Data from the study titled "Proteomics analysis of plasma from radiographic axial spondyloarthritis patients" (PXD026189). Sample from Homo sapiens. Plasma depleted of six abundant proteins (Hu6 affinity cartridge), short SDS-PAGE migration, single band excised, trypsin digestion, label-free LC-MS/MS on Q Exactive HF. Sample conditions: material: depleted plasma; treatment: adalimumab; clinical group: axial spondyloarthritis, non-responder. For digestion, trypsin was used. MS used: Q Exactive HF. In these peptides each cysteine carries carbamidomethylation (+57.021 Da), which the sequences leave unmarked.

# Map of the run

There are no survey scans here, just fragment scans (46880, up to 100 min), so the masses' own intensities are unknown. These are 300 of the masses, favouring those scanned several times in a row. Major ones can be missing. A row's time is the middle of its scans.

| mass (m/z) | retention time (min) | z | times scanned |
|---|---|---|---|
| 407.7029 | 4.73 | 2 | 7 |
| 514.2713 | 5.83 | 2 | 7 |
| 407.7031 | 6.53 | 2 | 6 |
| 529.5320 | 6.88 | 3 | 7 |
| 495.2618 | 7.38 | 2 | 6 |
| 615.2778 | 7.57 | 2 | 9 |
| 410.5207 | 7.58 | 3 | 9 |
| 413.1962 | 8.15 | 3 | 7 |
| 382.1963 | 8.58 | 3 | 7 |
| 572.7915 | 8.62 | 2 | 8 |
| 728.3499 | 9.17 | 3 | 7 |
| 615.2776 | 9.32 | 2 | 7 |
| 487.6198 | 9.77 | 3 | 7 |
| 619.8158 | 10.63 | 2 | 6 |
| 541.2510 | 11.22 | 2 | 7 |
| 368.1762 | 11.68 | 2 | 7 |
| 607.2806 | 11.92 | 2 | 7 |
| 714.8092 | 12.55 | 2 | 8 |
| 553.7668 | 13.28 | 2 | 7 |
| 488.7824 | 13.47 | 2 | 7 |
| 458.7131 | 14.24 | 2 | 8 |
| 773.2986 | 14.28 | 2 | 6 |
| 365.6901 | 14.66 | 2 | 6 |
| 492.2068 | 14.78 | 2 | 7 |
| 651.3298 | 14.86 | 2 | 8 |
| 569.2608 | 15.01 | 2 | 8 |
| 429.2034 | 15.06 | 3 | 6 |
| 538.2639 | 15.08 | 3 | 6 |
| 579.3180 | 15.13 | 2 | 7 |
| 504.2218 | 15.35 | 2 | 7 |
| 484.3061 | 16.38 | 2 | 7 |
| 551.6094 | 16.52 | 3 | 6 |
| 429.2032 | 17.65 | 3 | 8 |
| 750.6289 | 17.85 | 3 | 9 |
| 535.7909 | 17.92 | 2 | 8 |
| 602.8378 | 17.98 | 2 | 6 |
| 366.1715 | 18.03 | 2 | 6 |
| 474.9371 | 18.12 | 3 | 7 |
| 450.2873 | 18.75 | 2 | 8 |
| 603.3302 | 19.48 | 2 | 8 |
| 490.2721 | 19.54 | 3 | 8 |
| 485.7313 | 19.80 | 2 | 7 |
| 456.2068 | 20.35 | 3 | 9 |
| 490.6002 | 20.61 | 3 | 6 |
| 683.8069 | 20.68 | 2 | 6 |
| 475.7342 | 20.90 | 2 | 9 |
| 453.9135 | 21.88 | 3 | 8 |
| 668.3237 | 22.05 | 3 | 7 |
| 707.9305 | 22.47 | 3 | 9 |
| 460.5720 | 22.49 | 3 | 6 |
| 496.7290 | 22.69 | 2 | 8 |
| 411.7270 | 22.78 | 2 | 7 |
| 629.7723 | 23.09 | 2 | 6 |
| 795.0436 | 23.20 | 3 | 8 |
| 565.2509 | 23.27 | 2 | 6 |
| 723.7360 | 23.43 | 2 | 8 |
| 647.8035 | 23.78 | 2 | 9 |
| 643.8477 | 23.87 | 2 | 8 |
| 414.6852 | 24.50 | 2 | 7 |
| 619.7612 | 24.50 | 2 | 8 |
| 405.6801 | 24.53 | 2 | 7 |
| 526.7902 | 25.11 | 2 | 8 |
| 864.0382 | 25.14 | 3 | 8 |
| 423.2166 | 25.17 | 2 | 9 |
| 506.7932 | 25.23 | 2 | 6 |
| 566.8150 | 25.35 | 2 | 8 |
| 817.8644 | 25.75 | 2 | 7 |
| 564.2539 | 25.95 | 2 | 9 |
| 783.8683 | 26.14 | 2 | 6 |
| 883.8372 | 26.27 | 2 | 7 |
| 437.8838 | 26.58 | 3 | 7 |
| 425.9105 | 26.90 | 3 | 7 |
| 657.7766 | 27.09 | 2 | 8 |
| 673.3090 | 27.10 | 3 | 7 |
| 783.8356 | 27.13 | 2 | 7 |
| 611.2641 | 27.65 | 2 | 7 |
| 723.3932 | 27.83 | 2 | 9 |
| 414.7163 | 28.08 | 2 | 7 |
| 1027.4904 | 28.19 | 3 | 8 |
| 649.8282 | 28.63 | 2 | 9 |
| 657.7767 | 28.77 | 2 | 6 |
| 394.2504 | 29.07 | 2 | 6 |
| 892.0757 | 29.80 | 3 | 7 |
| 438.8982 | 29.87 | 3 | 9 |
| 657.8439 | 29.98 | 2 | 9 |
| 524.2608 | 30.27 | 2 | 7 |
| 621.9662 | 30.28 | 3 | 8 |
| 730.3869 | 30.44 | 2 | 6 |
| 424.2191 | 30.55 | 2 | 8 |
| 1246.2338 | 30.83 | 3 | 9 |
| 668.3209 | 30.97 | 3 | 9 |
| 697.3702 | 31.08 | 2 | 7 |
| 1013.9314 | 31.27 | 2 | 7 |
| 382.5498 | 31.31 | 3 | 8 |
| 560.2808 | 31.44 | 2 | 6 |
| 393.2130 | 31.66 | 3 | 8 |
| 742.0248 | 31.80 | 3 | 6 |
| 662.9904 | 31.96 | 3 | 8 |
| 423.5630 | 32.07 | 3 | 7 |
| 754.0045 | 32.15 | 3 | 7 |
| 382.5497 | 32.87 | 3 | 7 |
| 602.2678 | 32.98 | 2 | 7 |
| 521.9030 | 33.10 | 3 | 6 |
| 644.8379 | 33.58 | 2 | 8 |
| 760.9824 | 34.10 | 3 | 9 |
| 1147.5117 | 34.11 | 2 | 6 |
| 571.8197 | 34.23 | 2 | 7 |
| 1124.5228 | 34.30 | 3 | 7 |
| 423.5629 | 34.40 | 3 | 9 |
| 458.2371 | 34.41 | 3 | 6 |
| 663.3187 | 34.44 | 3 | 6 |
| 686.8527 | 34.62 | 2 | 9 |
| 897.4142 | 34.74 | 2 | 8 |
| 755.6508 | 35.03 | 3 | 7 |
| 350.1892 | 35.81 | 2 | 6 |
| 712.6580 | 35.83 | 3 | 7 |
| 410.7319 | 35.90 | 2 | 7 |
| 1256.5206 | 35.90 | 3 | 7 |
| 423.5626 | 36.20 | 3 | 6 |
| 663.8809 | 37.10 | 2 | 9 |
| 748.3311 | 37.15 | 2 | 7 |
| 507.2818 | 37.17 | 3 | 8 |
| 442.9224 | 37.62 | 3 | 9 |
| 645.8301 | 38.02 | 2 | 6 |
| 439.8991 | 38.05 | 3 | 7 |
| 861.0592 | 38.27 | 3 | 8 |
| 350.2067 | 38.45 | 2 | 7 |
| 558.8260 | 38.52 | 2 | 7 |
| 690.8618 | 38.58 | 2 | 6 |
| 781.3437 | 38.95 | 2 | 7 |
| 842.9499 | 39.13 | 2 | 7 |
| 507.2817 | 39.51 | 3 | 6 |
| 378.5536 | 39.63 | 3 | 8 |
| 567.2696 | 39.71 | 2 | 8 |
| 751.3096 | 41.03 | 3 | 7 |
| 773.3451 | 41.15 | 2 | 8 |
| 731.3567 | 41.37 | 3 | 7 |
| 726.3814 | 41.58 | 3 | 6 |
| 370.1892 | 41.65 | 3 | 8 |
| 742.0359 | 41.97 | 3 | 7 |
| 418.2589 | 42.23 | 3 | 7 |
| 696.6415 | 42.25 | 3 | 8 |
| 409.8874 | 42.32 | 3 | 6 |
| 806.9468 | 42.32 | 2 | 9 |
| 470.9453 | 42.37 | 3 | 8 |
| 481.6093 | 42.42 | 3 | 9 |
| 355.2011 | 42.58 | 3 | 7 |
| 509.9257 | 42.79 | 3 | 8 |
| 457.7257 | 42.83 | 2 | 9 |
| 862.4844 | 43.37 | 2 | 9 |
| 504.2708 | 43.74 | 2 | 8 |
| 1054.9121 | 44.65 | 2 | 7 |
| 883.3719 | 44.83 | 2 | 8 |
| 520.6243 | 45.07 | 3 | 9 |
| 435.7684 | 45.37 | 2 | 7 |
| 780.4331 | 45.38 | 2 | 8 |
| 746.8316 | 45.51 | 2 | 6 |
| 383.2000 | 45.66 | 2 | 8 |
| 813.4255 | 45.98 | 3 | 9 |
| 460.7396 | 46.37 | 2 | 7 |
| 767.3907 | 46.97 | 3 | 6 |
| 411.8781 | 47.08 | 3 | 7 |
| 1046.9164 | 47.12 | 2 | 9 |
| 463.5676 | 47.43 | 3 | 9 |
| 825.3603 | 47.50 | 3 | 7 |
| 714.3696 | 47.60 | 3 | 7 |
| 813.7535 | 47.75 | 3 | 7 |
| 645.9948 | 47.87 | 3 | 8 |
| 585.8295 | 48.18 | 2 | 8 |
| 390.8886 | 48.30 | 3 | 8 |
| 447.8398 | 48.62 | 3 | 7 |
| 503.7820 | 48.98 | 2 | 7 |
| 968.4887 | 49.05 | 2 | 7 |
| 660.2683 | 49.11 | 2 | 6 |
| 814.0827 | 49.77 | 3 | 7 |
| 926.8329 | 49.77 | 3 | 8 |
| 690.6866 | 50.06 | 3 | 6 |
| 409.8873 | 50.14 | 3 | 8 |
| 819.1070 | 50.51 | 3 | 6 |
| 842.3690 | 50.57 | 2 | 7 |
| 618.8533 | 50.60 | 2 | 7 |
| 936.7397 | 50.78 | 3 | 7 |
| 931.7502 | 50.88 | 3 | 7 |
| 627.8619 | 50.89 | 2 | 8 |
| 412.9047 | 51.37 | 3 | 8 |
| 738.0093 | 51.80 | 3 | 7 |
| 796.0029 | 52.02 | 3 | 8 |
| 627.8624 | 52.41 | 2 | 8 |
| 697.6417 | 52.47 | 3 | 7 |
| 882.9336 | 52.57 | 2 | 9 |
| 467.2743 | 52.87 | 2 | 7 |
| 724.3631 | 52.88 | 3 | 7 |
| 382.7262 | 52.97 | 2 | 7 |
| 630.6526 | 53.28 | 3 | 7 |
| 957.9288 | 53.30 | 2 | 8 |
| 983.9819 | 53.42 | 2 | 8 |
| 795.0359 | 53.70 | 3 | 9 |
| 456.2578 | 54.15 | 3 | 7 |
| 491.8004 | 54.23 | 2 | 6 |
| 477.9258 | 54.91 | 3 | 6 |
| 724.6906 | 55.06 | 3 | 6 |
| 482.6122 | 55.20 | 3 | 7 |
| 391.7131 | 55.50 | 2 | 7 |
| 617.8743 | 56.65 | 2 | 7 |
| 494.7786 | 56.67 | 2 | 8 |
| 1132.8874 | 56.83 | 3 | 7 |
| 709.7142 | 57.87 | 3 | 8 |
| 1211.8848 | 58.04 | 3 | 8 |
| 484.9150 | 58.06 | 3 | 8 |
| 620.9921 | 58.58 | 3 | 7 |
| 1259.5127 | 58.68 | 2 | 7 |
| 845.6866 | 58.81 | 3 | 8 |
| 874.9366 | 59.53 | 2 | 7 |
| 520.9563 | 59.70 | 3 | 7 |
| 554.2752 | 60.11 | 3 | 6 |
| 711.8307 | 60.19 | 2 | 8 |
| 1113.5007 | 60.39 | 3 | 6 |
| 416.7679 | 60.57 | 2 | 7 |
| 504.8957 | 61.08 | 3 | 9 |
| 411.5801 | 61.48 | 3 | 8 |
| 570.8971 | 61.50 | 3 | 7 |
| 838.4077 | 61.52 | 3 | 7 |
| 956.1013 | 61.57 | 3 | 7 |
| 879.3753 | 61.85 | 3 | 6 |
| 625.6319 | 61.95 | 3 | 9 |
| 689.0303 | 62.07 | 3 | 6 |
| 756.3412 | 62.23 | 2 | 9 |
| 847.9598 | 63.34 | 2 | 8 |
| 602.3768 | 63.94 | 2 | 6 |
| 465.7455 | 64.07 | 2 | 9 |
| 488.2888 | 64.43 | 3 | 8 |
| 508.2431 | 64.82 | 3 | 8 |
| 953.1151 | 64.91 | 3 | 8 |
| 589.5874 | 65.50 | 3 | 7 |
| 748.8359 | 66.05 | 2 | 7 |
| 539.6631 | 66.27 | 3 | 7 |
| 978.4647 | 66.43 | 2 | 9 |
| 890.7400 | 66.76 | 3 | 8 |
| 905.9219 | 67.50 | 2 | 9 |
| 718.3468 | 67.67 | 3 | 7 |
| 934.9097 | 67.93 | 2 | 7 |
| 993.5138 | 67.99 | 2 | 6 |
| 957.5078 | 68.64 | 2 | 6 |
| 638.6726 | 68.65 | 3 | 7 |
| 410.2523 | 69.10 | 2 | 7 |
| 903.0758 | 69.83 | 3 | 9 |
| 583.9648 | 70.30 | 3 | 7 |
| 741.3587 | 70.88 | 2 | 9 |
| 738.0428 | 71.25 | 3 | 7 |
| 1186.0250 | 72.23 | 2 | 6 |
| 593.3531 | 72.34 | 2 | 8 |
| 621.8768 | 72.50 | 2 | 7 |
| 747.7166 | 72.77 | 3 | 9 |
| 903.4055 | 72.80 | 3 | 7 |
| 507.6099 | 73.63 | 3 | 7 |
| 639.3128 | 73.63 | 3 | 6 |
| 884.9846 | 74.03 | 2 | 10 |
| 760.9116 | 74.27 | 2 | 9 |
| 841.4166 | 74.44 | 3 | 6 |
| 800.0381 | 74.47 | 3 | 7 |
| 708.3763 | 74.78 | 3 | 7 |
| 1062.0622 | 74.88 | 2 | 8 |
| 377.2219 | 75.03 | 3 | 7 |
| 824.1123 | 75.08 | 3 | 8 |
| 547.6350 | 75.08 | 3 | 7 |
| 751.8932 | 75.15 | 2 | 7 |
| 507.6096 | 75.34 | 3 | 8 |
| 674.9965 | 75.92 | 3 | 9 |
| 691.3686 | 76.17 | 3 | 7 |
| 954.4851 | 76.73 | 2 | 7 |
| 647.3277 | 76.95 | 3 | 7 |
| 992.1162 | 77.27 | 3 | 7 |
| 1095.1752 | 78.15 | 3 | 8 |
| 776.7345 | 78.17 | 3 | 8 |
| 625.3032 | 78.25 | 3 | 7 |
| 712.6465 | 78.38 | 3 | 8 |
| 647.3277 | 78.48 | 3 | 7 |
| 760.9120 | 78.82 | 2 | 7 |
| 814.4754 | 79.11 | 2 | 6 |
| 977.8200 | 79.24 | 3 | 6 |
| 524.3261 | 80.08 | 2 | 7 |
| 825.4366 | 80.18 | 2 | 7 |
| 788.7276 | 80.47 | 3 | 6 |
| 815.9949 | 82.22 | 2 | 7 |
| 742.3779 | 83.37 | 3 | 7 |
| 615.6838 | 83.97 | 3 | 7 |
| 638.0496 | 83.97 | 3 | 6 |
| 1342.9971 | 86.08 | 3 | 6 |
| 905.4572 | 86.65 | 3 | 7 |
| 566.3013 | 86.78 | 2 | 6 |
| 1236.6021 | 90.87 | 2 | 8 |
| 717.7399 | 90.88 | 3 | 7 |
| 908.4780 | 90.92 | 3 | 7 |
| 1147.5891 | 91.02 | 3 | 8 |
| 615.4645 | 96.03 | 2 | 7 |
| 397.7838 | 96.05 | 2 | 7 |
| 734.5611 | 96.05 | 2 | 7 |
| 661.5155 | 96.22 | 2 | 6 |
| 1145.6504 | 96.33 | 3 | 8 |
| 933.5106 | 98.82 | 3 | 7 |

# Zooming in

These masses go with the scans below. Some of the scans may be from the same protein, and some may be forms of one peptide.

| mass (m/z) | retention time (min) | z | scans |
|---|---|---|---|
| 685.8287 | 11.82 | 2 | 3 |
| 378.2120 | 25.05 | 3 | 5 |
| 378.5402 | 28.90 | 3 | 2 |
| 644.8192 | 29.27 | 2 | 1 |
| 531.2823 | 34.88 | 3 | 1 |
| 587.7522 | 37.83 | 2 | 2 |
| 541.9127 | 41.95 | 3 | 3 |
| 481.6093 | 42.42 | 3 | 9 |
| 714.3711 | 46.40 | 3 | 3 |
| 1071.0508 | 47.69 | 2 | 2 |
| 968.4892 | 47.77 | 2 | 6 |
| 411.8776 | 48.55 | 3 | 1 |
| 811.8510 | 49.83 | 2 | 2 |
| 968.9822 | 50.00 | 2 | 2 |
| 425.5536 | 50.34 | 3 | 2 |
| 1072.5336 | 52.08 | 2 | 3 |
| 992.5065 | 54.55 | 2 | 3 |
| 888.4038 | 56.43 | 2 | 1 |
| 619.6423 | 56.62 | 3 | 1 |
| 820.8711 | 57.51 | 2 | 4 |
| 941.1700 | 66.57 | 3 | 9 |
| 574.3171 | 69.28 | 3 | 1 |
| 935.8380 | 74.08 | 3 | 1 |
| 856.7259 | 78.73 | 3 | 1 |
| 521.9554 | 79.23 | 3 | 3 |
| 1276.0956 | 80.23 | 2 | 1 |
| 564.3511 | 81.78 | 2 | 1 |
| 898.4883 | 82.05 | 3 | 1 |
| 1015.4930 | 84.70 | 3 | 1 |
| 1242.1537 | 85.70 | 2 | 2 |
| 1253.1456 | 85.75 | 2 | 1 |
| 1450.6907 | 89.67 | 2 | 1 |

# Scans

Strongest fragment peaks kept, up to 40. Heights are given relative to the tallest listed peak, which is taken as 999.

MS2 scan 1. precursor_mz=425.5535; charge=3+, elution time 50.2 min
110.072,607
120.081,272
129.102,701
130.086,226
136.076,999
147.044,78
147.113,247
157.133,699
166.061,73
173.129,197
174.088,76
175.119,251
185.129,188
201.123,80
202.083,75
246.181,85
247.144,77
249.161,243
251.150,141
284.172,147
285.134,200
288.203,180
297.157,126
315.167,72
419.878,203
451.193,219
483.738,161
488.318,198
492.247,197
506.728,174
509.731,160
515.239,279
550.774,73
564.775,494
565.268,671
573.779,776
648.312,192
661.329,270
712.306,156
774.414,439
ID: no reliable match

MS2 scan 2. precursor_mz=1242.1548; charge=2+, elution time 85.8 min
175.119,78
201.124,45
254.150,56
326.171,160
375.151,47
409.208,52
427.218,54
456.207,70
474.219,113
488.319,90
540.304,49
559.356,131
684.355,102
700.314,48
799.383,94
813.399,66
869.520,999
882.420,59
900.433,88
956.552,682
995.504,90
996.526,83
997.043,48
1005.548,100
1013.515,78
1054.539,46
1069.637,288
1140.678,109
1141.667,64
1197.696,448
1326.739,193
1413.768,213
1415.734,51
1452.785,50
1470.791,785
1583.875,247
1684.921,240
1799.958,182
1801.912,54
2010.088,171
ID: VTASDPLDTLGSEGALSPGGVASLLR
Posterior probability: 99%
Peak labels: y1 (175.119) | b2 (201.124) | b3-H2O (254.150) | internal-DPL (326.171) | internal-TASD (375.151) | internal-PLDT (427.218) | b5-H2O (456.207) | b5 (474.219) | y4 (488.319) | internal-PLDTL (540.304) | y5 (559.356) | b7 (684.355) | b8 (799.383) | y9 (869.520) | b9-H2O (882.420) | b9 (900.433) | y10 (956.552) | b10-H2O (995.504) | y21²⁺ (1005.548) | b10 (1013.515) | y22-NH3²⁺ (1054.539) | y11 (1069.637) | y12 (1140.678) | y13 (1197.696) | y14 (1326.739) | y15 (1413.768) | y16-H2O (1452.785) | y16 (1470.791) | y17 (1583.875) | y18 (1684.921) | y19 (1799.958) | y21 (2010.088)

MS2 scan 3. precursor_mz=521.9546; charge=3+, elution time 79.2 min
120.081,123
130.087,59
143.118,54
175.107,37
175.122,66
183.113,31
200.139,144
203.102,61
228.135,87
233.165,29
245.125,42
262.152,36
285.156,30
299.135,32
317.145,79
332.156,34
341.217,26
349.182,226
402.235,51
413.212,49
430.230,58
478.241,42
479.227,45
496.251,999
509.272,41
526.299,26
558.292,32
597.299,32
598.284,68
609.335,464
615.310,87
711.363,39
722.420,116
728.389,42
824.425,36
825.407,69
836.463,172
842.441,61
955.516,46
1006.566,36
ID: TTNIQGINLLFSSR
Posterior probability: 99%
Peak labels: imm(F) (120.081) | a2 (175.107) | y1 (175.122) | internal-NI-CO (200.139) | b2 (203.102) | internal-NI (228.135) | y2-NH3 (245.125) | y2 (262.152) | internal-GIN (285.156) | b3-H2O (299.135) | b3 (317.145) | y3-NH3 (332.156) | internal-INL (341.217) | y3 (349.182) | a4 (402.235) | internal-NIQG (413.212) | b4 (430.230) | y4-H2O (478.241) | y4-NH3 (479.227) | y4 (496.251) | b5 (558.292) | b6-H2O (597.299) | b6-NH3 (598.284) | y5 (609.335) | b6 (615.310) | b7-NH3 (711.363) | y6 (722.420) | b7 (728.389) | b8-H2O (824.425) | b8-NH3 (825.407) | y7 (836.463) | b8 (842.441) | b9 (955.516) | y9 (1006.566)

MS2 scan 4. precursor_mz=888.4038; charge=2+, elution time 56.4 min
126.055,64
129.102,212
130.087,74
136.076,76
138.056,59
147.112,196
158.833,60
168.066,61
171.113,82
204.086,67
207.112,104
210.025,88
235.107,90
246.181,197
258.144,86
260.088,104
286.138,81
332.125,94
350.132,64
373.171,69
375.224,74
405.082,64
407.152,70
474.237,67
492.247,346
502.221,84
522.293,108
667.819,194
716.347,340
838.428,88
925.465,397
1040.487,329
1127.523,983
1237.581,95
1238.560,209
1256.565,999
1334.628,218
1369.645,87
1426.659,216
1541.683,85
ID: FSDGLESN(+0.98)SSTQFEVK
Posterior probability: 99%
Peak labels: y1-H2O (129.102) | y1-NH3 (130.087) | y1 (147.112) | internal-GL (171.113) | a2 (207.112) | b2 (235.107) | y2 (246.181) | internal-SDG (260.088) | internal-DGL (286.138) | b3-H2O (332.125) | b3 (350.132) | internal-SDGL (373.171) | y3 (375.224) | b4 (407.152) | b5-H2O (502.221) | y4 (522.293) | y7 (838.428) | y8 (925.465) | y9 (1040.487) | y10 (1127.523) | y11-H2O (1238.560) | y11 (1256.565) | y12 (1369.645) | y13 (1426.659) | y14 (1541.683)

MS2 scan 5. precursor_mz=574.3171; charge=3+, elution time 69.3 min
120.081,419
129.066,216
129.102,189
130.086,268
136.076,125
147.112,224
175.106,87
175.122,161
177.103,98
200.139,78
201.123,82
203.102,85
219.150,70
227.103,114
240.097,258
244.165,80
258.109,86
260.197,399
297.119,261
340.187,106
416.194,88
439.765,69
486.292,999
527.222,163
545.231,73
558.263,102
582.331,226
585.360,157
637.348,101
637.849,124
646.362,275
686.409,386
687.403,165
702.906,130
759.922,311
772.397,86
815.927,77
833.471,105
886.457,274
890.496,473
ID: TTNIQGIN(+0.98)LLFSSRR
Posterior probability: 85%
Peak labels: imm(F) (120.081) | a2 (175.106) | y1 (175.122) | b2 (203.102) | y7²⁺ (439.765) | y10²⁺ (582.331) | y11-H2O²⁺ (637.348) | y11-NH3²⁺ (637.849) | y11²⁺ (646.362) | y12²⁺ (702.906) | y13²⁺ (759.922)

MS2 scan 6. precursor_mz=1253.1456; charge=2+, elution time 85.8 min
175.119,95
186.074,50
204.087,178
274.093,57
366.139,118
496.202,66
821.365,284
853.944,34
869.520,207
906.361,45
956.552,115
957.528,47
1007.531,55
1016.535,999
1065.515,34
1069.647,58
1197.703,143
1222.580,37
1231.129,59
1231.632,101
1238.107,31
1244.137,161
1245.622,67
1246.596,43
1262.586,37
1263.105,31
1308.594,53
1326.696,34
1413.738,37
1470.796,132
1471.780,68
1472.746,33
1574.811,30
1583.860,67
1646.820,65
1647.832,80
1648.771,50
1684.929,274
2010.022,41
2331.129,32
ID: VTASDPLDTLGSEGALSPGGVASLLR, carrying a sodium ion in place of a proton (+21.982 Da) at an undetermined site
Posterior probability: 40%
Peak labels: y1 (175.119) | b5 (496.202) | b8 (821.365) | y9 (869.520) | y10 (956.552) | y11 (1069.647) | y13 (1197.703) | p-H2O²⁺ (1244.137) | b13 (1308.594) | y16 (1470.796) | y17 (1583.860) | y18 (1684.929)

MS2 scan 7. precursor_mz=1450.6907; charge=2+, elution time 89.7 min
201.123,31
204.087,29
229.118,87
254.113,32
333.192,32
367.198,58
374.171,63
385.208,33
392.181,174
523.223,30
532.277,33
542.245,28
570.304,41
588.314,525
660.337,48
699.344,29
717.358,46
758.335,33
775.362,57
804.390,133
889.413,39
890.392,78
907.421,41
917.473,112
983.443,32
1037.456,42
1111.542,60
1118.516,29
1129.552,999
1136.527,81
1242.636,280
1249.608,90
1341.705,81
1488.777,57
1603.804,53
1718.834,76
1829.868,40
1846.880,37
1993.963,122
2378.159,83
ID: EVYMPSSIFQDDFVIPDISEPGTWK
Posterior probability: 99%
Peak labels: a2 (201.123) | b2 (229.118) | y2 (333.192) | b3-H2O (374.171) | internal-PSSI (385.208) | b3 (392.181) | b4 (523.223) | internal-PSSIF (532.277) | internal-PDISE (542.245) | y5-H2O (570.304) | y5 (588.314) | internal-PSSIFQ (660.337) | y6-H2O (699.344) | y6 (717.358) | y7 (804.390) | b8-H2O (889.413) | b8 (907.421) | y8 (917.473) | y10-H2O (1111.542) | y10 (1129.552) | y11 (1242.636) | y12 (1341.705) | y13 (1488.777) | y14 (1603.804) | y15 (1718.834) | y16-NH3 (1829.868) | y16 (1846.880) | y17 (1993.963) | y21 (2378.159)

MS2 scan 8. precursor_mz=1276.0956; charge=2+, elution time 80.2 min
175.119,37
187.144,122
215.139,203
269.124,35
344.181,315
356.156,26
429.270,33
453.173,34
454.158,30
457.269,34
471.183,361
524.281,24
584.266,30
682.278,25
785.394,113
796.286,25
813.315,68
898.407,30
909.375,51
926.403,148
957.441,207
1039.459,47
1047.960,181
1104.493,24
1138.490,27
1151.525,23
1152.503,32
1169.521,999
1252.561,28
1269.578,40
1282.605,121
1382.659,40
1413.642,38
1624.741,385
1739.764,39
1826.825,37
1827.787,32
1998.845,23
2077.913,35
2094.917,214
ID: TLEIPGNSDPNMIPDGDFNSYVR
Posterior probability: 99%
Peak labels: y1 (175.119) | a2 (187.144) | b2 (215.139) | internal-PGN (269.124) | b3 (344.181) | internal-PGNS (356.156) | a4 (429.270) | b4 (457.269) | internal-PGNSD (471.183) | y4 (524.281) | y6 (785.394) | y8 (957.441) | y19²⁺ (1047.960) | y10-NH3 (1152.503) | y10 (1169.521) | b12-NH3 (1252.561) | b12 (1269.578) | y11 (1282.605) | b13 (1382.659) | y12 (1413.642) | y14 (1624.741) | y15 (1739.764) | y19 (2094.917)

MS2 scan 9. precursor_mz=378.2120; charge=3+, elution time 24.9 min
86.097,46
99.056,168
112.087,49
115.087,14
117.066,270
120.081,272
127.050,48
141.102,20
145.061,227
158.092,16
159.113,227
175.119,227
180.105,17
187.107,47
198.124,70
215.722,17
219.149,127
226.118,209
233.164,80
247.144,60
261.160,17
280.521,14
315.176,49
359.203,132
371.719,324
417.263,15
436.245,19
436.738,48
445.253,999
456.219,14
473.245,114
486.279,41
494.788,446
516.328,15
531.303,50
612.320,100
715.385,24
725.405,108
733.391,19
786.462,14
ID: GSVFLRNPSR
Posterior probability: 99%
Peak labels: imm(L/I) (86.097) | imm(R-NH3) (112.087) | a2 (117.066) | imm(F) (120.081) | b2-H2O (127.050) | b2 (145.061) | y1-NH3 (158.092) | internal-SV-CO (159.113) | y1 (175.119) | y3²⁺ (180.105) | internal-SV (187.107) | internal-VF-CO (219.149) | b3-H2O (226.118) | internal-FL-CO (233.164) | internal-VF (247.144) | internal-FL (261.160) | y5²⁺ (315.176) | y3 (359.203) | y6²⁺ (371.719) | internal-FLR (417.263) | b8²⁺ (436.245) | y7-NH3²⁺ (436.738) | y7²⁺ (445.253) | y4-NH3 (456.219) | y4 (473.245) | y8²⁺ (494.788) | internal-VFLR (516.328) | internal-FLRN (531.303) | y5-NH3 (612.320) | y6-NH3 (725.405)

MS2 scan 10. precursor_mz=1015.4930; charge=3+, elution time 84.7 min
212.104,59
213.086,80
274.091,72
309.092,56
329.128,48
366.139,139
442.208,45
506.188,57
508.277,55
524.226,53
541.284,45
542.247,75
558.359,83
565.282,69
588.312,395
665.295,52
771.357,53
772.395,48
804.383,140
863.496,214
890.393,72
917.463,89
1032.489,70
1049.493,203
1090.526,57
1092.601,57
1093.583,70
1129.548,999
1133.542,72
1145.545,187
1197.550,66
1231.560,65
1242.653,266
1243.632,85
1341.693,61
Against scan 7, this peptide measures about 144.09 Da heavier. Recurring here: scan 7's y5, y7, y8, y10, y11 and y12.
ID: KEVYM(+15.99)PSSIFQDDFVIPDISEPGTWK
Posterior probability: 90%
Peak labels: internal-PD (213.086) | internal-PGTW (442.208) | internal-FQDD (506.188) | y10²⁺ (565.282) | y5 (588.312) | y7 (804.383) | y8 (917.463) | y9 (1032.489) | y10 (1129.548) | y11 (1242.653) | y12 (1341.693)

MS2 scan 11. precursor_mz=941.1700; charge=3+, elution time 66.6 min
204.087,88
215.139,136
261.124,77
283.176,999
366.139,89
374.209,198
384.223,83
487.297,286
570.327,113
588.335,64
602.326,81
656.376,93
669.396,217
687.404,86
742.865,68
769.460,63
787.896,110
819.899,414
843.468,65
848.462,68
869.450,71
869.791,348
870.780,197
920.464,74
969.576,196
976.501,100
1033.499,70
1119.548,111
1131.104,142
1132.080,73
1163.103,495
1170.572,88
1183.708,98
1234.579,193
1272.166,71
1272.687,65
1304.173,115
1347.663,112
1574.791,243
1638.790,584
ID: ITPGKPYILTVPGHLDEM(+15.99)QLDIQAR
Posterior probability: 99%
Peak labels: b2 (215.139) | internal-PY (261.124) | internal-PGK (283.176) | internal-PYI (374.209) | internal-TPGK (384.223) | y4 (487.297) | internal-PYILT (588.335) | y5 (602.326) | internal-PGKPYI (656.376) | b13²⁺ (669.396) | internal-PYILTV (687.404) | y12²⁺ (742.865) | y14-CH4SO²⁺ (787.896) | y14²⁺ (819.899) | y7 (843.468) | y23³⁺ (869.791) | y17²⁺ (976.501) | y9 (1119.548) | y20-CH4SO²⁺ (1131.104) | y20²⁺ (1163.103) | y10-CH4SO (1170.572) | b11 (1183.708) | y10 (1234.579) | y23²⁺ (1304.173) | y11 (1347.663) | y14-CH4SO (1574.791) | y14 (1638.790)

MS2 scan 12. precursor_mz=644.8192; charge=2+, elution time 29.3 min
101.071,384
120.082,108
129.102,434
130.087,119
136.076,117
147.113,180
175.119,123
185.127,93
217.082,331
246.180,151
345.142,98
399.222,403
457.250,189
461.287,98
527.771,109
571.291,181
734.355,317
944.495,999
ID: TDQPIYNPGQR
Posterior probability: 99%
Peak labels: imm(Q) (101.071) | imm(Y) (136.076) | y1 (175.119) | b2 (217.082) | b3 (345.142) | y4 (457.250) | y5 (571.291) | y6 (734.355) | y8 (944.495)

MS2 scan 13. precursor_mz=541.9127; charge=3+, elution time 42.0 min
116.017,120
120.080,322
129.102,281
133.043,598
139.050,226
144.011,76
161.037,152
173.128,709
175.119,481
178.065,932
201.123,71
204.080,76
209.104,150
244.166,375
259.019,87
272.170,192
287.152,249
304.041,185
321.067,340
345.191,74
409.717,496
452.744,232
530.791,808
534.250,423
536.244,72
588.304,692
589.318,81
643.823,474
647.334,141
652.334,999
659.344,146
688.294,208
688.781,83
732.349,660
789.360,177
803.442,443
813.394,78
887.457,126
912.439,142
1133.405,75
ID: CCQDGVTRLPMMR
Posterior probability: 99%
Peak labels: a1 (133.043) | internal-VT-CO (173.128) | y1 (175.119) | internal-VT (201.123) | b2 (321.067) | y7²⁺ (452.744) | y9²⁺ (530.791) | y4 (534.250) | y10²⁺ (588.304) | y11-NH3²⁺ (643.823) | y5 (647.334) | y11²⁺ (652.334) | y12²⁺ (732.349) | y6 (803.442) | y7-NH3 (887.457)

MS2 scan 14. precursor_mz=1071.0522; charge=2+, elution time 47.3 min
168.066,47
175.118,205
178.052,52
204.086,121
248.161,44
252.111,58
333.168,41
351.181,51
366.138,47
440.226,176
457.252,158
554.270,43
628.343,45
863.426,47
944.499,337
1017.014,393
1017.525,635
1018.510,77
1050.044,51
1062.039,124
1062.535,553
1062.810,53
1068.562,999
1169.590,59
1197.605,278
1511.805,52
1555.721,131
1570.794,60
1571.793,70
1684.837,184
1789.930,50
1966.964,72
Compared with scan 12, this peptide measures about 852.47 Da heavier. The peaks in common include scan 12's y1, y4 and y8. Moved by the same mass: scan 12's b3 to 1197.605 (b10 here).
ID: RGHLFLQTDQ(+0.98)PIYNPGQR
Posterior probability: 85%
Peak labels: y1 (175.118) | y4-NH3 (440.226) | y4 (457.252) | y5-NH3 (554.270) | y8 (944.499) | p-H2O²⁺ (1062.039) | p-NH3²⁺ (1062.535) | b9 (1068.562) | b10 (1197.605) | b13 (1570.794) | b13 M+1 (1571.793) | b14 (1684.837) | b17 (1966.964)

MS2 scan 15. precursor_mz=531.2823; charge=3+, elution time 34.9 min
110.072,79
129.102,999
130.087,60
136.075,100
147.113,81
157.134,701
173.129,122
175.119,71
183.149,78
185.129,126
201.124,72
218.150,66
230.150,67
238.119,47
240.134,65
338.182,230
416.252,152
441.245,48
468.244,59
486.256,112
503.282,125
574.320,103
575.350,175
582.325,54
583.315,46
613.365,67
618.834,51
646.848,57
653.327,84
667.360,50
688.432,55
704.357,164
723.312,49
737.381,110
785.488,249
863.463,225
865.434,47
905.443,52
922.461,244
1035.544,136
ID: AIN(+0.98)EKLGQYASPTAK
Posterior probability: 99%
Peak labels: y1-H2O (129.102) | y1-NH3 (130.087) | imm(Y) (136.075) | y1 (147.113) | a2 (157.134) | b2 (185.129) | y2-NH3 (201.124) | y2 (218.150) | y4 (416.252) | y5-NH3 (486.256) | y5 (503.282) | y6 (574.320) | y11²⁺ (582.325) | y12²⁺ (646.848) | y13²⁺ (704.357) | y7 (737.381) | y8 (865.434) | y9-NH3 (905.443) | y9 (922.461) | y10 (1035.544)

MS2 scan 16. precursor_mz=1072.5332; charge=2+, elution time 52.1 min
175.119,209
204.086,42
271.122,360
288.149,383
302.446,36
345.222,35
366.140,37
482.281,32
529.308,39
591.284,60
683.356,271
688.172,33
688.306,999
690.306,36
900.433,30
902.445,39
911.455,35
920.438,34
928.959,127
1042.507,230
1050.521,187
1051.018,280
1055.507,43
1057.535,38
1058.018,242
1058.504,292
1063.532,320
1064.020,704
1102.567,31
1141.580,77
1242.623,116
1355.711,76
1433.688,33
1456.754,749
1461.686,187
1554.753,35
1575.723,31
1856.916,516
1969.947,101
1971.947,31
ID: MRPSTDTITVMVENSHGLR
Posterior probability: 99%
Peak labels: y1 (175.119) | b2-NH3 (271.122) | b2 (288.149) | y3 (345.222) | y4 (482.281) | y6 (683.356) | b6 (688.306) | b16²⁺ (900.433) | b8 (902.445) | y8 (911.455) | y17²⁺ (928.959) | y9 (1042.507) | p-H2O²⁺ (1063.532) | p-NH3²⁺ (1064.020) | b10 (1102.567) | y10 (1141.580) | y11 (1242.623) | y12 (1355.711) | y13 (1456.754) | b13 (1461.686) | y14-NH3 (1554.753) | b14 (1575.723) | y17 (1856.916) | b18 (1969.947)

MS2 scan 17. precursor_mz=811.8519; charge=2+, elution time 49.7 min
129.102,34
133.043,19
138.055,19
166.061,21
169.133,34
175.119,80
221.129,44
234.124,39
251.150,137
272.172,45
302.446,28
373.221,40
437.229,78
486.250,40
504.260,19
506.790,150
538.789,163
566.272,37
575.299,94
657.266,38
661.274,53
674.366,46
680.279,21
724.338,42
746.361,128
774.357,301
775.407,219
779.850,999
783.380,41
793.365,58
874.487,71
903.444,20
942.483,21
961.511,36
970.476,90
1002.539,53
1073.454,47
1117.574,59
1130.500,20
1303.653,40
ID: CCQ(-17.03)DGVTRLPM(+15.99)MR
Posterior probability: 20%
Other possibilities: CCQ(-17.03)DGVTRLPMM(+15.99)R (confidence 15%)
Too few site-determining ions to place the modification firmly.
Peak labels for the leading candidate: a1 (133.043) | y1 (175.119) | y4-CH4SO (486.250) | y9-CH4SO²⁺ (506.790) | y9²⁺ (538.789) | p-CH4SO²⁺ (779.850) | y7-NH3 (903.444) | y8-NH3 (1002.539) | b9 (1073.454)

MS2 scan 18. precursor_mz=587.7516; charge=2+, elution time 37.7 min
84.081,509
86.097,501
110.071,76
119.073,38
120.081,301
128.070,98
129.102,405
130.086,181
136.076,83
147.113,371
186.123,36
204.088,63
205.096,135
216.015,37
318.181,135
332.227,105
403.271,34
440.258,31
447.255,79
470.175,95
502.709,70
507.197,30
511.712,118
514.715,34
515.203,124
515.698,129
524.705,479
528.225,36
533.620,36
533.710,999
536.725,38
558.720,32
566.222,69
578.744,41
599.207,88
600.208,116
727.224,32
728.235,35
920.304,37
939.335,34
ID: FGLLDEDGKK, carrying an iron(III) ion in place of three protons (+52.911 Da) at an undetermined site
Posterior probability: 90%
Peak labels: imm(K-NH3) (84.081) | imm(L/I) (86.097) | imm(F) (120.081) | y1-H2O (129.102) | y1-NH3 (130.086) | y1 (147.113) | b2 (205.096) | b3 (318.181) | y3 (332.227) | y4 (447.255) | p-H2O²⁺ (578.744) | b5 (599.207) | y6-NH3 (727.224) | b6 (728.235)

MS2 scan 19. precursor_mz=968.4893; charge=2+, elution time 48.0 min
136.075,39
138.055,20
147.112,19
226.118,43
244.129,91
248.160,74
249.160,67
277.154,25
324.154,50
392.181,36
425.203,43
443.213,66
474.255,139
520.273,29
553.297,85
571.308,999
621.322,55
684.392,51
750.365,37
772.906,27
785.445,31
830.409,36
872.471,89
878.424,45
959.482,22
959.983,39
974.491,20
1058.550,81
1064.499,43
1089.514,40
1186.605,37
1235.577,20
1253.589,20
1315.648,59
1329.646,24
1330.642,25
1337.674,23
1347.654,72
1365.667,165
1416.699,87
ID: YLDKTEQWSTLPPETK
Posterior probability: 99%
Peak labels: imm(Y) (136.075) | y1 (147.112) | internal-DK (244.129) | y2 (248.160) | a2 (249.160) | b2 (277.154) | internal-PPE (324.154) | b3 (392.181) | internal-PPET (425.203) | y4 (474.255) | b4 (520.273) | y5-H2O (553.297) | y5 (571.308) | b5 (621.322) | y6 (684.392) | b6 (750.365) | y13²⁺ (772.906) | y7 (785.445) | y14²⁺ (830.409) | y8 (872.471) | b7 (878.424) | p-H2O²⁺ (959.482) | p-H2O²⁺ M+1 (959.983) | y9 (1058.550) | b8 (1064.499) | y10 (1186.605) | y11 (1315.648) | a11 (1337.674) | b11-H2O (1347.654) | b11 (1365.667) | y12 (1416.699)

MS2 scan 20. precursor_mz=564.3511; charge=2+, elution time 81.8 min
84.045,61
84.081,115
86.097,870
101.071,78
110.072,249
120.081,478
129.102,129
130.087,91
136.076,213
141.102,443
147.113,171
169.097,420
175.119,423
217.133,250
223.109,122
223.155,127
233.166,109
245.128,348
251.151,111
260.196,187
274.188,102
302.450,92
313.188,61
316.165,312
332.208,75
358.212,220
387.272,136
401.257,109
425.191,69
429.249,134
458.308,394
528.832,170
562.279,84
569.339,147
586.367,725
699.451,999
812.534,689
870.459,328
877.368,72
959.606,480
ID: APFLLQALVR
Posterior probability: 99%
Peak labels: imm(Q-NH3) (84.045) | imm(L/I) (86.097) | imm(Q) (101.071) | imm(F) (120.081) | a2 (141.102) | b2 (169.097) | y1 (175.119) | internal-PF-CO (217.133) | internal-PF (245.128) | y2 (274.188) | internal-LQA (313.188) | b3 (316.165) | internal-PFL (358.212) | y3 (387.272) | a4 (401.257) | b4 (429.249) | y4 (458.308) | y9²⁺ (528.832) | y5-NH3 (569.339) | y5 (586.367) | y6 (699.451) | y7 (812.534) | y8 (959.606)

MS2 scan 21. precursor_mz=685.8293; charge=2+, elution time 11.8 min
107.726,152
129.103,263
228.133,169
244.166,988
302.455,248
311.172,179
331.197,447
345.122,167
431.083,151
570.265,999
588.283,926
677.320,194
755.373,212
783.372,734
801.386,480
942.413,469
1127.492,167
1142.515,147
ID: NPSRN(+0.98)NVPCSPK
Posterior probability: 65%
Other possibilities: N(+0.98)PSRNNVPCSPK (confidence 5%); NPSRNN(+0.98)VPCSPK (confidence 5%)
Too few site-determining ions to place the modification firmly.
Peak labels for the leading candidate: y1-H2O (129.103) | y2 (244.166) | internal-NVP (311.172) | y3 (331.197) | internal-PCS (345.122) | b5 (570.265) | y5 (588.283) | p-NH3²⁺ (677.320) | b7 (783.372) | y7 (801.386) | b10 (1127.492) | y10-NH3 (1142.515)

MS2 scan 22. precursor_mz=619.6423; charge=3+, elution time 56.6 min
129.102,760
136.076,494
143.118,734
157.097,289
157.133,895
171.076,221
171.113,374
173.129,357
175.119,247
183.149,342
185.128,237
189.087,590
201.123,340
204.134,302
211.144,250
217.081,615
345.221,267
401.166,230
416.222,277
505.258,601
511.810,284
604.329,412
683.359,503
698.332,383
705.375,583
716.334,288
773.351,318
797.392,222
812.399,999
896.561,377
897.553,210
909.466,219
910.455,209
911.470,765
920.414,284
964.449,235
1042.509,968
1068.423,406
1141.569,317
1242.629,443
Against scan 16, this peptide measures about 287.15 Da lighter. Recurring here: that scan's y1, y3, y6, y8, y9, y10 and y11. Moved by the same mass: scan 16's b6 to 401.166 (b4 here).
ID: PSTDTITVMVENSHGLR
Posterior probability: 99%
Peak labels: a2 (157.097) | y1 (175.119) | y3 (345.221) | b4 (401.166) | y6 (683.359) | b7-H2O (698.332) | b7 (716.334) | b8-H2O (797.392) | y7 (812.399) | y8 (911.470) | y9 (1042.509) | y10 (1141.569) | y11 (1242.629)

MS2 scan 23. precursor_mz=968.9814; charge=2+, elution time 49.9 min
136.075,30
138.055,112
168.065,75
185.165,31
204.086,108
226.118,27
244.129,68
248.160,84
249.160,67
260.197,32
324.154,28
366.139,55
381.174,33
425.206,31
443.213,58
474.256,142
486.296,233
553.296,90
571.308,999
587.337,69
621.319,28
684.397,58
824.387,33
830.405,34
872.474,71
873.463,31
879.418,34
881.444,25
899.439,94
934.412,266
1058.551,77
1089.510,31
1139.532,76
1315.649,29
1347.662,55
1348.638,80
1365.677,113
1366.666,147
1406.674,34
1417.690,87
Compared with scan 19, this peptide measures about 0.98 Da heavier. Recurring here: that scan's b5, y2, y4, y5, y6, y8 and y9. Shifted by that mass: that scan's b7 to 879.418, b11 to 1366.666, y12 to 1417.690.
ID: YLDKTEQ(+0.98)WSTLPPETK
Posterior probability: 75%
Other possibilities: YLDKTEQWSTLPPETK picked at isotope +1 (confidence 15%)
A deamidated peptide is hard to tell from a heavier isotope of the unmodified one.
Peak labels for the leading candidate: imm(Y) (136.075) | internal-DK (244.129) | y2 (248.160) | a2 (249.160) | internal-PPE (324.154) | internal-PPET (425.206) | y4 (474.256) | y5-H2O (553.296) | y5 (571.308) | b5 (621.319) | y6 (684.397) | y8 (872.474) | b7 (879.418) | y9 (1058.551) | b11-H2O (1348.638) | b11 (1366.666) | y12 (1417.690)

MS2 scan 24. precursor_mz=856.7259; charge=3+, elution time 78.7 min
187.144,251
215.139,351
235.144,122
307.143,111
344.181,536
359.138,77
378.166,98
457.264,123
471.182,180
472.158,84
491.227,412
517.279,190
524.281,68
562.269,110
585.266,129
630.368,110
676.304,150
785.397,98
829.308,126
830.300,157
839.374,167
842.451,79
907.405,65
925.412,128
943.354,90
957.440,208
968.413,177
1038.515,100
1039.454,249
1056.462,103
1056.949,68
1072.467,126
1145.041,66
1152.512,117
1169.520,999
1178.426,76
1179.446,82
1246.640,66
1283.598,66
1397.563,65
ID: TLEIPGNSDPN(+0.98)M(+15.99)IPDGDFNSYVR
Posterior probability: 30%
Other possibilities: TLEIPGN(+0.98)SDPNM(+15.99)IPDGDFNSYVR (confidence 25%); TLEIP(+15.99)GN(+0.98)SDPNMIPDGDFNSYVR (confidence 20%); TLEIPGNSDPNM(+15.99)IPDGDFNSYVR picked at isotope +1 (confidence 5%)
Peak labels for the leading candidate: a2 (187.144) | b2 (215.139) | b3 (344.181) | b4 (457.264) | internal-PGNSD (471.182) | y4 (524.281) | y10²⁺ (585.266) | y6 (785.397) | y8 (957.440) | y9 (1072.467) | y10 (1169.520)

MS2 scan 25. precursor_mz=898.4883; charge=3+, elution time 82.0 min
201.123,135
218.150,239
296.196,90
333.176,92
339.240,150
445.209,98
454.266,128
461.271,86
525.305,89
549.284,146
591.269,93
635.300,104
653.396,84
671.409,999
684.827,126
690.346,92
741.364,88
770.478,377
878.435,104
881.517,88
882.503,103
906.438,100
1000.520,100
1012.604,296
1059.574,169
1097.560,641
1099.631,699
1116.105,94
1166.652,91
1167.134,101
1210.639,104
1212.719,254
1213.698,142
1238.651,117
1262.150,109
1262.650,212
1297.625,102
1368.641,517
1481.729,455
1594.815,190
ID: VDFTLSSERDFALLSLQ(+0.98)VPLKDAK
Posterior probability: 95%
Peak labels: y2-NH3 (201.123) | y2 (218.150) | y3 (333.176) | internal-PLK (339.240) | b4-H2O (445.209) | internal-PLKD (454.266) | y4 (461.271) | internal-PLKDA (525.305) | y6-H2O (653.396) | y6 (671.409) | b12²⁺ (684.827) | b13²⁺ (741.364) | y7 (770.478) | y8-H2O (881.517) | y9 (1012.604) | y19²⁺ (1059.574) | y10 (1099.631) | y20²⁺ (1116.105) | y21²⁺ (1166.652) | y11 (1212.719) | b22²⁺ (1238.651) | b12 (1368.641) | b13 (1481.729) | b14 (1594.815)

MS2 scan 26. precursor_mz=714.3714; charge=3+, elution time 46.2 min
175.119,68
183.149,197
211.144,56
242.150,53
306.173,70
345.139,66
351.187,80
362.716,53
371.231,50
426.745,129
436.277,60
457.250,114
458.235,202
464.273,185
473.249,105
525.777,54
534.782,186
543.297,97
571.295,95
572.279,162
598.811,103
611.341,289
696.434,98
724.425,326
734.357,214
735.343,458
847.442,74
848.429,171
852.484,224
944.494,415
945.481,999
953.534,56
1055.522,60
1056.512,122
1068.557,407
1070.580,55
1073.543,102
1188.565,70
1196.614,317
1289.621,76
ID: RGHLFLQTDQPIYNPGQ(+0.98)R
Posterior probability: 85%
Other possibilities: RGHLFLQTDQPIYN(+0.98)PGQR (confidence 10%)
Too few site-determining ions to place the modification firmly.
Peak labels for the leading candidate: y1 (175.119) | internal-PI-CO (183.149) | internal-PI (211.144) | internal-LQ (242.150) | b5²⁺ (306.173) | internal-QTD (345.139) | b3 (351.187) | b6²⁺ (362.716) | b7²⁺ (426.745) | a4 (436.277) | y4 (458.235) | b4 (464.273) | y8²⁺ (473.249) | b9-H2O²⁺ (525.777) | b9²⁺ (534.782) | y5 (572.279) | b10²⁺ (598.811) | b5 (611.341) | a6 (696.434) | b6 (724.425) | y6 (735.343) | y7 (848.429) | b7 (852.484) | y8 (945.481) | b8 (953.534) | y9-NH3 (1056.512) | b9 (1068.557) | y9 (1073.543) | y10 (1188.565) | b10 (1196.614) | y11 (1289.621)

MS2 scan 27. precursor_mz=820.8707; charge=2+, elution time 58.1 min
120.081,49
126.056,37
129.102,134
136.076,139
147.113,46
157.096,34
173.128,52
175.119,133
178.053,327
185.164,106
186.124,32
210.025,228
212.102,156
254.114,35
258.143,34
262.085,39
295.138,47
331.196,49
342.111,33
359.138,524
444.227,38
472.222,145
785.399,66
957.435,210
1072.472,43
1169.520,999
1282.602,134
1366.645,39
Relative to scan 8, the neutral mass is about 910.45 Da lighter. Recurring here: scan 8's y1, y6, y8, y10 and y11. Shifted by that mass: that scan's b12 to 359.138 (b3 here).
ID: PNM(+15.99)IPDGDFNSYVR
Posterior probability: 99%
Peak labels: imm(F) (120.081) | imm(Y) (136.076) | y1 (175.119) | b2 (212.102) | internal-NM(+15.99) (262.085) | b3-CH4SO (295.138) | b3-NH3 (342.111) | b3 (359.138) | a4 (444.227) | b4 (472.222) | y6 (785.399) | y8 (957.435) | y9 (1072.472) | y10 (1169.520) | y11 (1282.602)

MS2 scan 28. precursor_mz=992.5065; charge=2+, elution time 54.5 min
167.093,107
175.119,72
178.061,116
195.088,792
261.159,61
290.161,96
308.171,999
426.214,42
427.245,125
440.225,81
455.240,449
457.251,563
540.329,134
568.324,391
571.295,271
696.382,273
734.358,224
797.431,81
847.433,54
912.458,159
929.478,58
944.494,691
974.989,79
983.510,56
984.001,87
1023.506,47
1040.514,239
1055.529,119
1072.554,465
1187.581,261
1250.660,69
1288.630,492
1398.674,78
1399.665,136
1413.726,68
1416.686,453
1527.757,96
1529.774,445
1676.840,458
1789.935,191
Against scan 12, this peptide measures about 695.37 Da heavier. Recurring here: that scan's y1, y4, y5, y6 and y8. Moved by the same mass: scan 12's b2 to 912.458 (b8 here), b3 to 1040.514 (b9 here).
ID: GHLFLQTDQPIYNPGQR
Posterior probability: 99%
Peak labels: a2 (167.093) | y1 (175.119) | b2 (195.088) | internal-LF (261.159) | b3-H2O (290.161) | b3 (308.171) | a4 (427.245) | y4-NH3 (440.225) | b4 (455.240) | y4 (457.251) | a5 (540.329) | b5 (568.324) | y5 (571.295) | b6 (696.382) | y6 (734.358) | b7 (797.431) | b8 (912.458) | y8 (944.494) | p-NH3²⁺ (984.001) | b9 (1040.514) | y9-NH3 (1055.529) | y9 (1072.554) | y10 (1187.581) | b11 (1250.660) | y11 (1288.630) | y12-H2O (1398.674) | y12-NH3 (1399.665) | b12 (1413.726) | y12 (1416.686) | b13 (1527.757) | y13 (1529.774) | y14 (1676.840) | y15 (1789.935)

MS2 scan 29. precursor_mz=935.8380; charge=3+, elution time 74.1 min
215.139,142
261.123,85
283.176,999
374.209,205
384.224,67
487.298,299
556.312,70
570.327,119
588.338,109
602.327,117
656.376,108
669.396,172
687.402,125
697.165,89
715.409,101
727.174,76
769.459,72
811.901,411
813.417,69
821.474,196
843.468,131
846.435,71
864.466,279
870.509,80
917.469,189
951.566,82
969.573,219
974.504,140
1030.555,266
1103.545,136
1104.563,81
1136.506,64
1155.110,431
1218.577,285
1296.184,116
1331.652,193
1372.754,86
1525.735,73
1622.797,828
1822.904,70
Against scan 11, the neutral mass is about 16.00 Da lighter. Shared peaks include scan 11's b2, b13²⁺, y4, y5 and y7. Moved by the same mass, divided by the ion's charge: scan 11's y9 to 1103.545, y10 to 1218.577, y11 to 1331.652, y14 to 1622.797, y14²⁺ to 811.901.
ID: ITPGKPYILTVPGHLDEMQLDIQAR
Posterior probability: 99%
Peak labels: b2 (215.139) | internal-PY (261.123) | internal-PGK (283.176) | y3 (374.209) | internal-TPGK (384.224) | y4 (487.298) | internal-PYILT (588.338) | y5 (602.327) | internal-PGKPYI (656.376) | b13²⁺ (669.396) | internal-PYILTV (687.402) | y6 (715.409) | y14²⁺ (811.901) | y7 (843.468) | b8 (870.509) | y8 (974.504) | y9 (1103.545) | y20²⁺ (1155.110) | y10 (1218.577) | y23²⁺ (1296.184) | y11 (1331.652) | y13 (1525.735) | y14 (1622.797) | y16 (1822.904)

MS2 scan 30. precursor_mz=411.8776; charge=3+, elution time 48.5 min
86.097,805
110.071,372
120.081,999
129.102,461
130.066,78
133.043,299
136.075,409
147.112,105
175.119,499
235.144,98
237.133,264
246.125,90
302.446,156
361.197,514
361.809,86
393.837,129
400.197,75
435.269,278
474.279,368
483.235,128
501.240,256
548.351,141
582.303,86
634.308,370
ID: VHYTVCIWR
Posterior probability: 99%
Peak labels: imm(L/I) (86.097) | imm(H) (110.071) | imm(C(cam)) (133.043) | imm(Y) (136.075) | y1 (175.119) | b2 (237.133) | y2 (361.197) | b3 (400.197) | y3 (474.279) | b4-H2O (483.235) | b4 (501.240) | b5-H2O (582.303) | y4 (634.308)

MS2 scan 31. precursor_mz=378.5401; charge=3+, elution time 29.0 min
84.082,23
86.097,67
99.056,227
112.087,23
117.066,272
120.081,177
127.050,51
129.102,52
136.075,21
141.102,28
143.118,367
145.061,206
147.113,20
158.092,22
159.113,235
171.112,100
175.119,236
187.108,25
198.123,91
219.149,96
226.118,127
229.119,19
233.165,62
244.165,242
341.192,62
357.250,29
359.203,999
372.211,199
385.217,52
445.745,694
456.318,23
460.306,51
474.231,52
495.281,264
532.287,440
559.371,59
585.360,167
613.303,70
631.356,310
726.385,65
Relative to scan 9, this peptide measures about 0.98 Da heavier. Recurring here: scan 9's b2, y1 and y3. Shifted by that mass, divided by the ion's charge: that scan's y4 to 474.231, y6²⁺ to 372.211, y7²⁺ to 445.745, y8²⁺ to 495.281.
ID: GSVFLRN(+0.98)PSR
Posterior probability: 99%
Peak labels: imm(L/I) (86.097) | imm(R-NH3) (112.087) | a2 (117.066) | imm(F) (120.081) | b2-H2O (127.050) | b2 (145.061) | y1-NH3 (158.092) | internal-SV-CO (159.113) | y1 (175.119) | internal-SV (187.108) | b3-H2O (226.118) | y3-H2O (341.192) | y3 (359.203) | y6²⁺ (372.211) | internal-LRN(+0.98) (385.217) | y7²⁺ (445.745) | y4 (474.231) | y8²⁺ (495.281) | internal-FLRN(+0.98) (532.287) | y5-NH3 (613.303) | y6-NH3 (726.385)

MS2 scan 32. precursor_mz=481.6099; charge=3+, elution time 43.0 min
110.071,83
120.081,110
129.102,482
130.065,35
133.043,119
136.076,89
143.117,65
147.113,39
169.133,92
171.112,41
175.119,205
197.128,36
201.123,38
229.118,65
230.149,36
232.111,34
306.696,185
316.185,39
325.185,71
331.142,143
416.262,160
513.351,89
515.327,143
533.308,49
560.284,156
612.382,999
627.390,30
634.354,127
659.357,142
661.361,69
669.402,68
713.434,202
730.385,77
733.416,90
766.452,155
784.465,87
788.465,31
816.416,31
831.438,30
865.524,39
ID: TKGLCVATPVQLR
Posterior probability: 98%
Peak labels: imm(C(cam)) (133.043) | internal-GL-CO (143.117) | internal-PV-CO (169.133) | internal-GL (171.112) | y1 (175.119) | internal-PV (197.128) | b2 (230.149) | y5²⁺ (306.696) | internal-PVQ (325.185) | internal-GLC (331.142) | y3 (416.262) | y4 (515.327) | b5 (560.284) | y5 (612.382) | b6 (659.357) | y6 (713.434) | b7 (730.385) | y7-H2O (766.452) | y7 (784.465) | b8 (831.438) | y8-H2O (865.524)

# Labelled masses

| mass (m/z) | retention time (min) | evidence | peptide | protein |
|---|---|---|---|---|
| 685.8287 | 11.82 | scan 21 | NPSRN(+0.98)NVPCSPK (uncertain) | C4A (or a close relative), if the peptide is right |
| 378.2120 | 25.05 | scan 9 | GSVFLRNPSR | C4A (or a close relative) |
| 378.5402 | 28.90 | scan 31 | GSVFLRN(+0.98)PSR | C4A (or a close relative) |
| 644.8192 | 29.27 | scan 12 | TDQPIYNPGQR | C4A (or a close relative) |
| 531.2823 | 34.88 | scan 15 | AIN(+0.98)EKLGQYASPTAK | C4A (or a close relative) |
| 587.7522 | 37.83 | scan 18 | FGLLDEDGKK + an iron(III) ion in place of three protons (+52.911 Da) (site open) | C4A (or a close relative) |
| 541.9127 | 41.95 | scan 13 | CCQDGVTRLPMMR | C4A (or a close relative) |
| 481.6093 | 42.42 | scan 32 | TKGLCVATPVQLR | C4A (or a close relative) |
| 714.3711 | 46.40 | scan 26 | RGHLFLQTDQPIYNPGQ(+0.98)R (site uncertain) | C4A (or a close relative) |
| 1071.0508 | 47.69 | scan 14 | RGHLFLQTDQ(+0.98)PIYNPGQR | C4A (or a close relative) |
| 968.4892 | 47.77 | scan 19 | YLDKTEQWSTLPPETK | C4A (or a close relative) |
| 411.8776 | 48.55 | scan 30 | VHYTVCIWR | C4A (or a close relative) |
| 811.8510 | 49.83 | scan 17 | CCQ(-17.03)DGVTRLPM(+15.99)MR (only a guess) | C4A (or a close relative), if the peptide is right |
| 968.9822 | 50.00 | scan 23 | YLDKTEQ(+0.98)WSTLPPETK (uncertain) | C4A (or a close relative) |
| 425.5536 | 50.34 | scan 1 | unknown | - |
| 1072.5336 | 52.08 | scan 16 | MRPSTDTITVMVENSHGLR | C4A (or a close relative) |
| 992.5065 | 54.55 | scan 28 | GHLFLQTDQPIYNPGQR | C4A (or a close relative) |
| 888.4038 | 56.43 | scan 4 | FSDGLESN(+0.98)SSTQFEVK | C4A (or a close relative) |
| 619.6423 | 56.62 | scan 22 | PSTDTITVMVENSHGLR | C4A (or a close relative) |
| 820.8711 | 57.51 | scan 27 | PNM(+15.99)IPDGDFNSYVR | C4A (or a close relative) |
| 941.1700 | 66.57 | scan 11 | ITPGKPYILTVPGHLDEM(+15.99)QLDIQAR | C4A (or a close relative) |
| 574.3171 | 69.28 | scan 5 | TTNIQGIN(+0.98)LLFSSRR | C4A (or a close relative) |
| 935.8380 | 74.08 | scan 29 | ITPGKPYILTVPGHLDEMQLDIQAR | C4A (or a close relative) |
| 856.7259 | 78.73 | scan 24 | TLEIPGNSDPN(+0.98)M(+15.99)IPDGDFNSYVR (modification uncertain) | C4A (or a close relative) |
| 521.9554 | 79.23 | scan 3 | TTNIQGINLLFSSR | C4A (or a close relative) |
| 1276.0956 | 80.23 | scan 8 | TLEIPGNSDPNMIPDGDFNSYVR | C4A (or a close relative) |
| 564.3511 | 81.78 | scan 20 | APFLLQALVR | C4A (or a close relative) |
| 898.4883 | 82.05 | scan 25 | VDFTLSSERDFALLSLQ(+0.98)VPLKDAK | C4A (or a close relative) |
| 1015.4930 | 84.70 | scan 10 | KEVYM(+15.99)PSSIFQDDFVIPDISEPGTWK | C4A (or a close relative) |
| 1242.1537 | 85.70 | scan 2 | VTASDPLDTLGSEGALSPGGVASLLR | C4A (or a close relative) |
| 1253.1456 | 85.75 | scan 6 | VTASDPLDTLGSEGALSPGGVASLLR + a sodium ion in place of a proton (+21.982 Da) (site open) (only a guess) | C4A (or a close relative), if the peptide is right |
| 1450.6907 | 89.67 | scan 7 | EVYMPSSIFQDDFVIPDISEPGTWK | C4A (or a close relative) |

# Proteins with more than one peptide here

- Scans 2, 3, 4, 5, 7, 8, 9, 10, 11, 12, 13, 14, 15, 16, 18, 19, 20, 22, 23, 24, 25, 26, 27, 28, 29, 30, 31 and 32: 23 peptides of Complement C4-A (C4A, P0C0L4). These scans cover residues 54-63, 72-95, 124-155, 167-185, 189-214, 219-234, 245-269, 284-293, 382-391, 686-700, 702-714, 816-828, 957-1005, 1027-1042 and 1466-1474 of its 1744 residues. Each could also come from a close relative. Scans 6, 17 and 21 may belong here too.